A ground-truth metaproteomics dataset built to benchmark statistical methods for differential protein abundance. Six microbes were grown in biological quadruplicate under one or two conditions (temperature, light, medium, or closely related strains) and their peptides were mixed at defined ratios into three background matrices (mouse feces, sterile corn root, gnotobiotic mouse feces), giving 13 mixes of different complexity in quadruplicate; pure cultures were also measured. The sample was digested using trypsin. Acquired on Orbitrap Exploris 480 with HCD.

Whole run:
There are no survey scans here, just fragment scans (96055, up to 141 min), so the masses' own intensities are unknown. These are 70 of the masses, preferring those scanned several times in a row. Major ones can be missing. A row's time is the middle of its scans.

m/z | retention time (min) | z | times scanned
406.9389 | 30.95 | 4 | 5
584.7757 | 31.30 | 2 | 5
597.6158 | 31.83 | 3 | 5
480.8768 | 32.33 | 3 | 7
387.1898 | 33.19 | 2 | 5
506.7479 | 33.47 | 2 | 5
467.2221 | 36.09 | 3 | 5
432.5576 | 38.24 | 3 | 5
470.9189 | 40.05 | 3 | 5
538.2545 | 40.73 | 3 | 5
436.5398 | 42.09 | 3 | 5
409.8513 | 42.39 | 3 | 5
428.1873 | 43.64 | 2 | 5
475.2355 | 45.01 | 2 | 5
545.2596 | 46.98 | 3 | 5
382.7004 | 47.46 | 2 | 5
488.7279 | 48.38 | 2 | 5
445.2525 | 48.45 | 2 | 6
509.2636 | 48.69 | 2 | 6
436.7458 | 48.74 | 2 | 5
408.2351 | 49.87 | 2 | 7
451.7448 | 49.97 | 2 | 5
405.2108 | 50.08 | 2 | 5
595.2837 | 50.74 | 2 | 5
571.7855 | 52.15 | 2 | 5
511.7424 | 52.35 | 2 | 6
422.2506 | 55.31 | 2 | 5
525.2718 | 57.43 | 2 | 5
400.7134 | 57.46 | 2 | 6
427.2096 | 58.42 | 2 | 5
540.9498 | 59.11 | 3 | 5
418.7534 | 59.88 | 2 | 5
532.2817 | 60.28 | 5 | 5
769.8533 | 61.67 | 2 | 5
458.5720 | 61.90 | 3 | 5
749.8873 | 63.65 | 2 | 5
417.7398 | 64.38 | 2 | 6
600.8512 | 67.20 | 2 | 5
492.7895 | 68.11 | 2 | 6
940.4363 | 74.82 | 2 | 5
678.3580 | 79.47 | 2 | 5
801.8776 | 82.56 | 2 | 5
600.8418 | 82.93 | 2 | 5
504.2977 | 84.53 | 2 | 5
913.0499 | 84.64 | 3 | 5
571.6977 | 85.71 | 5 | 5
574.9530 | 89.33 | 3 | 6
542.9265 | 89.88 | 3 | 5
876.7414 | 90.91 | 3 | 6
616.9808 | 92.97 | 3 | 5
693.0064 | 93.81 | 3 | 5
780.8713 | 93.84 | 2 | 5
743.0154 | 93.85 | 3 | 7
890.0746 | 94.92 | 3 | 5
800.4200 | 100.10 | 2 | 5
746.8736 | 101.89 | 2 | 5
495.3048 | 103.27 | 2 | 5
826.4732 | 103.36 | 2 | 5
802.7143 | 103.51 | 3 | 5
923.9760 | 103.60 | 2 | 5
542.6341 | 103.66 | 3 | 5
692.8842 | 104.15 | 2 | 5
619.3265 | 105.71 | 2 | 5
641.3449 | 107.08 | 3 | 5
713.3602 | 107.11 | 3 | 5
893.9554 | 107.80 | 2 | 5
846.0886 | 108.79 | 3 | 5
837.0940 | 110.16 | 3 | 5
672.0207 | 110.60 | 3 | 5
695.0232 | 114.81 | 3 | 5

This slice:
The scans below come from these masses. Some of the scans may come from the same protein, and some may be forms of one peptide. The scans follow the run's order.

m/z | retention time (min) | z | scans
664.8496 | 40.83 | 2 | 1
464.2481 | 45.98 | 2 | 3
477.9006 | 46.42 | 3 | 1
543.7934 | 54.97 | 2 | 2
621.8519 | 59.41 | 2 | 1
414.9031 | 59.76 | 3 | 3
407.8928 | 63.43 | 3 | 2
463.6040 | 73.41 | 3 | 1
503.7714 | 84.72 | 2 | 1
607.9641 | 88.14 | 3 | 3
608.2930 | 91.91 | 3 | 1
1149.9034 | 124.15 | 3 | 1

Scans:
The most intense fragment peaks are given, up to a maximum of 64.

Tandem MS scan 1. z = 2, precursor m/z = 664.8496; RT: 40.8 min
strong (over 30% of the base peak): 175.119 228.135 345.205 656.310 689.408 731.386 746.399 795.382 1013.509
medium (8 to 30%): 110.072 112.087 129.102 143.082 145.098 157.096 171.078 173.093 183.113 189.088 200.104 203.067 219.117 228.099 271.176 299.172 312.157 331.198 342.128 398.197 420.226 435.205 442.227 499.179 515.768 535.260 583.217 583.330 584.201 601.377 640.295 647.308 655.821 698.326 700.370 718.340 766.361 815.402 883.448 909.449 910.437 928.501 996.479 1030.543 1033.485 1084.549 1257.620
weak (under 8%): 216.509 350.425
Peaks accounted for:
m/z 112.087: imm. R-NH3
m/z 129.102: a(2)
m/z 157.096: b(2)
m/z 175.119: y(1)
m/z 200.104: internal-GAA
m/z 228.135: b(3)
m/z 271.176: a(4)
m/z 299.172: b(4)
m/z 342.128: internal-PED
m/z 345.205: y(6) 2+
m/z 420.226: y(4)
m/z 515.768: y(9) 2+
m/z 640.295: b(7)
m/z 689.408: y(6)
m/z 1013.509: y(9)-NH3
m/z 1030.543: y(9)
m/z 1084.549: y(10)-NH3
Potential peptides:
  VGAAPEDIRGTSR, 0.99

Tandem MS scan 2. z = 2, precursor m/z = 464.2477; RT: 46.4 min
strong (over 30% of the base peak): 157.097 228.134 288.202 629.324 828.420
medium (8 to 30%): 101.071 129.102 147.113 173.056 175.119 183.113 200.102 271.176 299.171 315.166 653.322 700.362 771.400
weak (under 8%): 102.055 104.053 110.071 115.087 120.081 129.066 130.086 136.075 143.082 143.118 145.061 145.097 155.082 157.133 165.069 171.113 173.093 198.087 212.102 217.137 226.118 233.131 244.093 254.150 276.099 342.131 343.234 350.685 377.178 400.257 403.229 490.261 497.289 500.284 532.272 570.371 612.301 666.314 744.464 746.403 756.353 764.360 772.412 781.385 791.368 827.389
Relative to scan 1, the neutral mass is about 401.20 Da lighter. Recurring here: scan 1's b(2), b(3), b(4) and y(1). Shifted by that mass, divided by the ion's charge: scan 1's y(6) to 288.202 (y(2) here), y(9) to 629.324 (y(5) here), y(9) 2+ to 315.166 (y(5) 2+ here).
Peaks accounted for:
m/z 101.071: internal-GA-CO
m/z 102.055: imm. E
m/z 115.087: internal-AA-CO
m/z 129.066: internal-GA
m/z 129.102: a(2)
m/z 143.082: internal-AA
m/z 157.097: b(2)
m/z 175.119: y(1)
m/z 200.102: internal-GAA
m/z 228.134: b(3)
m/z 271.176: y(2)-NH3
m/z 288.202: y(2)
m/z 299.171: b(4)
m/z 315.166: y(5) 2+
m/z 342.131: internal-PED
m/z 350.685: y(6) 2+
m/z 403.229: y(3)
m/z 532.272: y(4)
m/z 612.301: y(5)-NH3
m/z 629.324: y(5)
m/z 700.362: y(6)
m/z 771.400: y(7)
m/z 828.420: y(8)
Potential peptides:
  VGAAPEDIR, 0.99
Probably mixed in: M[Oxidation]QYLSDR [z=2] - b(2) 276.099, y(3) 377.178, y(4) 490.261, y(5) 653.322, y(6) 781.385

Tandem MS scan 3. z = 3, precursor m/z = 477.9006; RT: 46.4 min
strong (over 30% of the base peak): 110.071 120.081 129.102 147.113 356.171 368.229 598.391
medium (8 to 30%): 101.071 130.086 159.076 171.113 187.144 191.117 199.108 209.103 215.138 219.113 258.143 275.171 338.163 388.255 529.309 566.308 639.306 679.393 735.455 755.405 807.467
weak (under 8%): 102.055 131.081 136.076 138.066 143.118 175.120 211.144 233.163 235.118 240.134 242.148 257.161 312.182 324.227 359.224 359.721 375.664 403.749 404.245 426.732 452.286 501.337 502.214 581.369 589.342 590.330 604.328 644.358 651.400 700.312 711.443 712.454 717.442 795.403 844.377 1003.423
Peaks accounted for:
m/z 102.055: imm. E
m/z 110.071: imm. H
m/z 175.120: y(1)
m/z 187.144: a(2)
m/z 215.138: b(2)
m/z 502.214: y(9) 2+
m/z 700.312: y(6)
m/z 1003.423: y(9)
Potential peptides:
  LTTLSSEGEAHMR, 0.90
Probably mixed in: FAHPLLQK [z=2] - y(1) 147.113, b(2) 219.113, y(2) 275.171, b(3) 356.171, y(3) 388.255, y(4) 501.337, b(5) 566.308, y(5) 598.391, b(6) 679.393

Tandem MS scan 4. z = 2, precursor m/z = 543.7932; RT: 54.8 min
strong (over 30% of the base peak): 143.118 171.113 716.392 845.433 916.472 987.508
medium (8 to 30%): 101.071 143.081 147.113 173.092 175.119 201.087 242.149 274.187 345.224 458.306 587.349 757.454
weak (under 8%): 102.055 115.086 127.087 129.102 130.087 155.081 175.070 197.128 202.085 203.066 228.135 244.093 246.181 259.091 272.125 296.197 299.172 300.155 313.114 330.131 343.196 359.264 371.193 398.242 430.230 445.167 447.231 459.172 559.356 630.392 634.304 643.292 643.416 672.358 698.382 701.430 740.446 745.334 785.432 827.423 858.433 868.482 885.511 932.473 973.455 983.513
Peaks accounted for:
m/z 102.055: imm. E
m/z 115.086: internal-AA-CO
m/z 143.081: internal-AA
m/z 143.118: a(2)
m/z 171.113: b(2)
m/z 173.092: internal-AE-CO
m/z 175.119: y(1)
m/z 201.087: internal-AE
m/z 242.149: b(3)
m/z 259.091: internal-EE
m/z 272.125: internal-AAE
m/z 274.187: y(2)
m/z 330.131: internal-AEE
m/z 343.196: a(4)
m/z 345.224: y(3)
m/z 371.193: b(4)
m/z 458.306: y(4)
m/z 459.172: internal-AEEE
m/z 587.349: y(5)
m/z 698.382: y(6)-H2O
m/z 716.392: y(6)
m/z 827.423: y(7)-H2O
m/z 845.433: y(7)
m/z 916.472: y(8)
m/z 987.508: y(9)
Potential peptides:
  VAAEEEIAVR, 0.99

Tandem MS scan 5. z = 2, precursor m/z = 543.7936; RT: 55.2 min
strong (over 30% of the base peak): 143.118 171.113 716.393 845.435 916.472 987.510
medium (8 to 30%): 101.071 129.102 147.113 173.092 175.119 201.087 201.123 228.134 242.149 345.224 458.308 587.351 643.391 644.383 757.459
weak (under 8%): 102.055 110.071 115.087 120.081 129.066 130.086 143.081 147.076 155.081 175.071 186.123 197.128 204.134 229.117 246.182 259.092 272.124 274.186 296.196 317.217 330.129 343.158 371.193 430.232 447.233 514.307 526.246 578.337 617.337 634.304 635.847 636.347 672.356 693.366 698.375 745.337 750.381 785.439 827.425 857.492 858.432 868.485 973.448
Same precursor as scan 4 and at about the same time. The peaks in common include that scan's y(2), y(3), y(4), y(5), y(6), y(7), y(8) and y(9).
Peaks accounted for:
m/z 102.055: imm. E
m/z 115.087: internal-AA-CO
m/z 143.081: internal-AA
m/z 143.118: a(2)
m/z 171.113: b(2)
m/z 173.092: internal-AE-CO
m/z 175.119: y(1)
m/z 201.087: internal-AE
m/z 242.149: b(3)
m/z 259.092: internal-EE
m/z 272.124: internal-AAE
m/z 274.186: y(2)
m/z 330.129: internal-AEE
m/z 345.224: y(3)
m/z 371.193: b(4)
m/z 458.308: y(4)
m/z 587.351: y(5)
m/z 698.375: y(6)-H2O
m/z 716.393: y(6)
m/z 827.425: y(7)-H2O
m/z 845.435: y(7)
m/z 916.472: y(8)
m/z 987.510: y(9)
Potential peptides:
  VAAEEEIAVR, 0.99

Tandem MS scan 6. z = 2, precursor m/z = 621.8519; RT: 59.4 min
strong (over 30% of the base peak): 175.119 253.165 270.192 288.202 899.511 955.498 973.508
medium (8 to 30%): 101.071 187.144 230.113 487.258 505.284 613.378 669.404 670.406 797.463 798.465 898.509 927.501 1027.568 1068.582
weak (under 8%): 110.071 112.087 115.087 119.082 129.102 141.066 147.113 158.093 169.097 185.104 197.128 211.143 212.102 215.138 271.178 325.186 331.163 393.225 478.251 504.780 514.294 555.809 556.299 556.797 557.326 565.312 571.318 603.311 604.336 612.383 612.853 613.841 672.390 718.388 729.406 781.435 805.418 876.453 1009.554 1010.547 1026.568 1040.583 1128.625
Peaks accounted for:
m/z 112.087: imm. R-NH3
m/z 158.093: y(1)-NH3
m/z 169.097: internal-PA
m/z 175.119: y(1)
m/z 253.165: b(2)-NH3
m/z 270.192: b(2)
m/z 271.178: y(2)-NH3
m/z 288.202: y(2)
m/z 478.251: b(9) 2+
m/z 487.258: y(9) 2+
m/z 514.294: y(4)
m/z 556.299: y(10)-H2O 2+
m/z 556.797: y(10)-NH3 2+
m/z 565.312: y(10) 2+
m/z 571.318: y(5)
m/z 718.388: y(6)
m/z 729.406: b(7)
m/z 805.418: y(7)
m/z 876.453: y(8)
m/z 927.501: a(9)
m/z 955.498: b(9)
m/z 973.508: y(9)
m/z 1040.583: a(10)
m/z 1068.582: b(10)
Potential peptides:
  LRPASFGPEIR, 0.95
Probably mixed in: ITQTQGPNILR [z=2] - b(2) 215.138, y(5) 612.383, y(6) 669.404, y(7) 797.463, y(8) 898.509, y(9) 1026.568

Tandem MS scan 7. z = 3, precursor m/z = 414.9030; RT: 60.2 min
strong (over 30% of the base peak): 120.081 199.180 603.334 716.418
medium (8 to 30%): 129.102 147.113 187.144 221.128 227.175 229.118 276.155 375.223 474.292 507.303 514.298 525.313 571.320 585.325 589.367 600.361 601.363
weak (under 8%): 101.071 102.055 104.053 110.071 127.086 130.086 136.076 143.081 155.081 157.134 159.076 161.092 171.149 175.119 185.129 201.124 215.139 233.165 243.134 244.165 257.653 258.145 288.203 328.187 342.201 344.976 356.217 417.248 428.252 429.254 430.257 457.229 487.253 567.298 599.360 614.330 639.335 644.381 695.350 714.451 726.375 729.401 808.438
The same neutral mass as scan 6, in a different charge state. Shared peaks include that scan's b(7), y(1), y(2), y(4) and y(5).
Peaks accounted for:
m/z 102.055: imm. E
m/z 120.081: imm. F
m/z 127.086: b(2)-NH3 2+
m/z 175.119: y(1)
m/z 257.653: y(4) 2+
m/z 288.203: y(2)
m/z 417.248: y(3)
m/z 507.303: b(5)-H2O
m/z 514.298: y(4)
m/z 525.313: b(5)
m/z 571.320: y(5)
m/z 729.401: b(7)
m/z 808.438: b(8)-H2O
Potential peptides:
  LRPASFGPEIR, 0.99

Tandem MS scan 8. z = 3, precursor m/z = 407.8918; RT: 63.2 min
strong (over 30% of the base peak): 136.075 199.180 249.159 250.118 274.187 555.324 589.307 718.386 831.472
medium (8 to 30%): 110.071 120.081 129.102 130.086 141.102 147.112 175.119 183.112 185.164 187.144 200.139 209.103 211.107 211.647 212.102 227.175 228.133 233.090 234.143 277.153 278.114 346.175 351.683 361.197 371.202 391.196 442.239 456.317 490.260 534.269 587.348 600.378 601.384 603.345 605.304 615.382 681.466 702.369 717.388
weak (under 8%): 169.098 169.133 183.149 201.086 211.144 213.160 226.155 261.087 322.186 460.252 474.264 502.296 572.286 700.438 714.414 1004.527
Peaks accounted for:
m/z 110.071: imm. H
m/z 129.102: y(1)-H2O
m/z 130.086: y(1)-NH3
m/z 136.075: imm. Y
m/z 147.112: y(1)
m/z 200.139: a(2)
m/z 211.107: b(2)-NH3
m/z 228.133: b(2)
m/z 234.143: y(2)
m/z 322.186: internal-LAH
m/z 371.202: y(3)
m/z 391.196: b(3)
m/z 442.239: y(4)
m/z 555.324: y(5)
m/z 718.386: y(6)
m/z 831.472: y(7)
Potential peptides:
  INYLYLAHSK, 0.99

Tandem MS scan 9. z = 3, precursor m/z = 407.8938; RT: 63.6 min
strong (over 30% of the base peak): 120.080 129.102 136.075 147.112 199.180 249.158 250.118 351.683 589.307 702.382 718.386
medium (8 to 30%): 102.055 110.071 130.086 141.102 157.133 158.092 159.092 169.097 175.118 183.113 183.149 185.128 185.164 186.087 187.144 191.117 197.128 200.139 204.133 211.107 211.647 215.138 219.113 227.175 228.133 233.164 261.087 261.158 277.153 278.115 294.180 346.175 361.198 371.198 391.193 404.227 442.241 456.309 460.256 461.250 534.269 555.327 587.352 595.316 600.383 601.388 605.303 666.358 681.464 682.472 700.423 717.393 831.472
The same precursor as scan 8 and at about the same time. Shared peaks include that scan's b(2), b(3), y(1), y(3), y(4), y(5), y(6) and y(7).
Peaks accounted for:
m/z 110.071: imm. H
m/z 129.102: y(1)-H2O
m/z 130.086: y(1)-NH3
m/z 136.075: imm. Y
m/z 147.112: y(1)
m/z 200.139: a(2)
m/z 211.107: b(2)-NH3
m/z 228.133: b(2)
m/z 371.198: y(3)
m/z 391.193: b(3)
m/z 442.241: y(4)
m/z 555.327: y(5)
m/z 718.386: y(6)
m/z 831.472: y(7)
Potential peptides:
  INYLYLAHSK, 0.99

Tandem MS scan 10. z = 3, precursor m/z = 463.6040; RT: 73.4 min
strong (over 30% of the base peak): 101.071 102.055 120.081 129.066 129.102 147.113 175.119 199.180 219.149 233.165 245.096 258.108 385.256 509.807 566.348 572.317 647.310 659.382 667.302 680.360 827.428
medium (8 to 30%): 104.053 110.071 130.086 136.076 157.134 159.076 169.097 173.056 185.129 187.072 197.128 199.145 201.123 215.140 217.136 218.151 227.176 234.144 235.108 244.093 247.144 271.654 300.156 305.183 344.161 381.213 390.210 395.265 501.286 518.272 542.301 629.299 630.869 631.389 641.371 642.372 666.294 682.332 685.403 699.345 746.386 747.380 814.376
Peaks accounted for:
m/z 101.071: a(2)
m/z 102.055: imm. E
m/z 120.081: imm. F
m/z 129.066: b(2)
m/z 129.102: y(1)-H2O
m/z 130.086: y(1)-NH3
m/z 147.113: y(1)
m/z 201.123: y(2)-NH3
m/z 218.151: y(2)
m/z 258.108: b(3)
m/z 300.156: internal-GEI
m/z 305.183: y(3)
m/z 509.807: y(9) 2+
m/z 566.348: y(10) 2+
m/z 630.869: y(11) 2+
m/z 659.382: y(12) 2+
Potential peptides:
  AGEITLRPFVSAK, 0.99

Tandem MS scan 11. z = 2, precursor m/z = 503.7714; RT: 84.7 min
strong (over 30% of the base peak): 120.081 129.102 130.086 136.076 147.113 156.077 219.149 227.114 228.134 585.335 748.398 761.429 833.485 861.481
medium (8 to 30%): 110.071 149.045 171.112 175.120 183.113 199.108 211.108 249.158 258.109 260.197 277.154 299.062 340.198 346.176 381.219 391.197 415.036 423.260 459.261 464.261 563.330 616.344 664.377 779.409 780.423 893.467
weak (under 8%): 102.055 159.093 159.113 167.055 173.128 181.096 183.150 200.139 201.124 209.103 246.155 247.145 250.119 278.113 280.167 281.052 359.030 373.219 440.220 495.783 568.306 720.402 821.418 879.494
Compared with scan 8, this peptide measures about 215.13 Da lighter. Shared peaks include that scan's b(2) and b(3). Shifted by that mass: that scan's y(3) to 156.077 (y(1) here), y(4) to 227.114 (y(2) here), y(5) to 340.198 (y(3) here), y(7) to 616.344 (y(5) here).
Peaks accounted for:
m/z 110.071: imm. H
m/z 136.076: imm. Y
m/z 156.077: y(1)
m/z 200.139: a(2)
m/z 209.103: y(2)-H2O
m/z 211.108: b(2)-NH3
m/z 227.114: y(2)
m/z 228.134: b(2)
m/z 340.198: y(3)
m/z 391.197: b(3)
m/z 440.220: internal-YLY
m/z 616.344: y(5)
m/z 779.409: y(6)
m/z 780.423: b(6)
Potential peptides:
  INYLYLAH, 0.99

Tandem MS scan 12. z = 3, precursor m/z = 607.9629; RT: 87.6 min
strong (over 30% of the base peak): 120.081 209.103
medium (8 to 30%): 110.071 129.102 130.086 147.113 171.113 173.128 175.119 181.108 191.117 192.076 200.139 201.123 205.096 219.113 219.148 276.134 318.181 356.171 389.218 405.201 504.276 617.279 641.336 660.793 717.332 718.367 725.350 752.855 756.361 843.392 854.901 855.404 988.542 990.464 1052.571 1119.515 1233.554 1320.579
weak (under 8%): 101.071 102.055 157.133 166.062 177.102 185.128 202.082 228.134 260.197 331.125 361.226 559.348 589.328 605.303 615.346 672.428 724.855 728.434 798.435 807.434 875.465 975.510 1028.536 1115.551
Peaks accounted for:
m/z 102.055: imm. E
m/z 110.071: imm. H
m/z 120.081: imm. F
m/z 157.133: internal-AL-CO
m/z 171.113: b(2)
m/z 173.128: internal-LS-CO
m/z 175.119: y(1)
m/z 177.102: internal-GF-CO
m/z 185.128: internal-AL
m/z 191.117: internal-FA-CO
m/z 201.123: internal-LS
m/z 202.082: internal-SN
m/z 205.096: internal-GF
m/z 219.113: internal-FA
m/z 276.134: internal-GFA
m/z 318.181: b(3)
m/z 331.125: internal-SNE
m/z 361.226: a(4)
m/z 389.218: b(4)
m/z 504.276: y(4)
m/z 589.328: b(6)
m/z 617.279: y(10) 2+
m/z 641.336: y(5)
m/z 660.793: y(11) 2+
m/z 717.332: y(12) 2+
m/z 752.855: y(13) 2+
m/z 756.361: y(6)
m/z 843.392: y(7)
m/z 854.901: y(15) 2+
m/z 855.404: y(15) 2+ 13C
m/z 990.464: y(8)
m/z 1119.515: y(9)
m/z 1233.554: y(10)
m/z 1320.579: y(11)
Potential peptides:
  IGFALSNEFSDHVTER, 0.99
Probably mixed in: AHFVSNIDGAHIADILK [z=3] - y(1) 147.113, b(2) 209.103, y(2) 260.197, b(3) 356.171, y(5) 559.348, y(6) 672.428, y(10) 1052.571

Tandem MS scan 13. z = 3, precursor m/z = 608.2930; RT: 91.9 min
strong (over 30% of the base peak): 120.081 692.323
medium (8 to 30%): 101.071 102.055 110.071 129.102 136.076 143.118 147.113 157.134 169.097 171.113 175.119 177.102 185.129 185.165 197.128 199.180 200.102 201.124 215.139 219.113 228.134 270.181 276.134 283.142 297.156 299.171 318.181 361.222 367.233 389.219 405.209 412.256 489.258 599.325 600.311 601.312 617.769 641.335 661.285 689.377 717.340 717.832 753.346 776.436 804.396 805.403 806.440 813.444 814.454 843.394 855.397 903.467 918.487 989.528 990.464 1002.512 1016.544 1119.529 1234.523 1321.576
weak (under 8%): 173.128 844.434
Against scan 12, this peptide measures about 0.99 Da heavier. Shared peaks include that scan's b(2), b(3), b(4), y(1), y(5), y(7) and y(8). Moved by the same mass, divided by the ion's charge: that scan's y(10) to 1234.523, y(10) 2+ to 617.769, y(11) to 1321.576, y(11) 2+ to 661.285, y(12) 2+ to 717.832.
Peaks accounted for:
m/z 102.055: imm. E
m/z 110.071: imm. H
m/z 120.081: imm. F
m/z 143.118: a(2)
m/z 171.113: b(2)
m/z 175.119: y(1)
m/z 276.134: internal-GFA
m/z 318.181: b(3)
m/z 361.222: a(4)
m/z 389.219: b(4)
m/z 405.209: y(3)
m/z 617.769: y(10) 2+
m/z 641.335: y(5)
m/z 661.285: y(11) 2+
m/z 717.832: y(12) 2+
m/z 753.346: y(13) 2+
m/z 843.394: y(7)
m/z 855.397: y(15) 2+
m/z 990.464: y(8)
m/z 1234.523: y(10)
m/z 1321.576: y(11)
Potential peptides:
  IGFALSN[Deamidated]EFSDHVTER, 0.98

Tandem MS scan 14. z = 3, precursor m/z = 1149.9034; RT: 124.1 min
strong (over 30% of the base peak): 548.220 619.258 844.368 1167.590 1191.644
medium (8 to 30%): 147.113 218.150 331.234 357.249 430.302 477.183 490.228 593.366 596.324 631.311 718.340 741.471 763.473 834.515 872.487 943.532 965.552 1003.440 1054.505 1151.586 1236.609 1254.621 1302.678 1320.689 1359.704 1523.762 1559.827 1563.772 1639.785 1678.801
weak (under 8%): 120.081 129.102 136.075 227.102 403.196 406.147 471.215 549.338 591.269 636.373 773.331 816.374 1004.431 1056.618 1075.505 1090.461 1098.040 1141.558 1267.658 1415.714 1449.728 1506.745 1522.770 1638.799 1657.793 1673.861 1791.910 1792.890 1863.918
Peaks accounted for:
m/z 120.081: imm. F
m/z 129.102: y(1)-H2O
m/z 136.075: imm. Y
m/z 147.113: y(1)
m/z 218.150: y(2)
m/z 227.102: internal-EP
m/z 331.234: y(3)
m/z 403.196: internal-PSFA
m/z 406.147: b(5)
m/z 430.302: y(4)
m/z 471.215: b(12) 2+
m/z 477.183: b(6)
m/z 548.220: b(7)
m/z 549.338: internal-PGAPLI
m/z 593.366: y(5)
m/z 596.324: y(11) 2+
m/z 619.258: b(8)
m/z 631.311: internal-PSFALD
m/z 763.473: y(7)
m/z 773.331: b(10)
m/z 816.374: a(11)
m/z 834.515: y(8)
m/z 844.368: b(11)
m/z 965.552: y(9)
m/z 1054.505: b(13)
m/z 1167.590: b(14)
m/z 1191.644: y(11)
m/z 1236.609: b(15)-H2O
m/z 1254.621: b(15)
m/z 1302.678: y(25) 2+
m/z 1320.689: y(12)
m/z 1449.728: y(13)
m/z 1506.745: y(14)
m/z 1563.772: y(15)
m/z 1638.799: b(19)-H2O
m/z 1639.785: b(19)-NH3
m/z 1678.801: y(16)
Potential peptides:
  GN[Ammonia-loss]GHGAAAPGAPLISPSFALDGGEEPEMAGIYVIAK, 0.70
  none of these, 0.30

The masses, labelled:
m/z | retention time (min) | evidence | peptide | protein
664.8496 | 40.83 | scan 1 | VGAAPEDIRGTSR | GguC protein (Q1MD74)
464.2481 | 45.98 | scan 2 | VGAAPEDIR | GguC protein (Q1MD74)
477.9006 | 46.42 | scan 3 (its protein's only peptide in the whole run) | LTTLSSEGEAHMR | actS (rests on one peptide)
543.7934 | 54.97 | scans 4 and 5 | VAAEEEIAVR | GguC protein (Q1MD74)
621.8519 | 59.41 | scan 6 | LRPASFGPEIR | GguC protein (Q1MD74)
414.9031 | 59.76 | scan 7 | LRPASFGPEIR | GguC protein (Q1MD74)
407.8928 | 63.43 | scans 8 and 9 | INYLYLAHSK | GguC protein (Q1MD74)
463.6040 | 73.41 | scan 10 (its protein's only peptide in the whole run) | AGEITLRPFVSAK | Transmembrane protein (Q1MDD4) (rests on one peptide)
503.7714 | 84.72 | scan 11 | INYLYLAH | GguC protein (Q1MD74)
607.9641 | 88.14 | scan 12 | IGFALSNEFSDHVTER | GguC protein (Q1MD74)
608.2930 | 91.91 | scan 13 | IGFALSN[Deamidated]EFSDHVTER | GguC protein (Q1MD74)
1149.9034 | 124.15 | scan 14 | GN[Ammonia-loss]GHGAAAPGAPLISPSFALDGGEEPEMAGIYVIAK (uncertain) | GguC protein (Q1MD74), if the peptide is right

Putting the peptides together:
- Scans 1, 2, 4, 5, 6, 7, 8, 9, 11, 12 and 13: 7 peptides of GguC protein (RL3614, Q1MD74, Rhizobium johnstonii). These scans cover residues 187-236 and 320-329 of its 331 residues. Scan 14 may belong here too.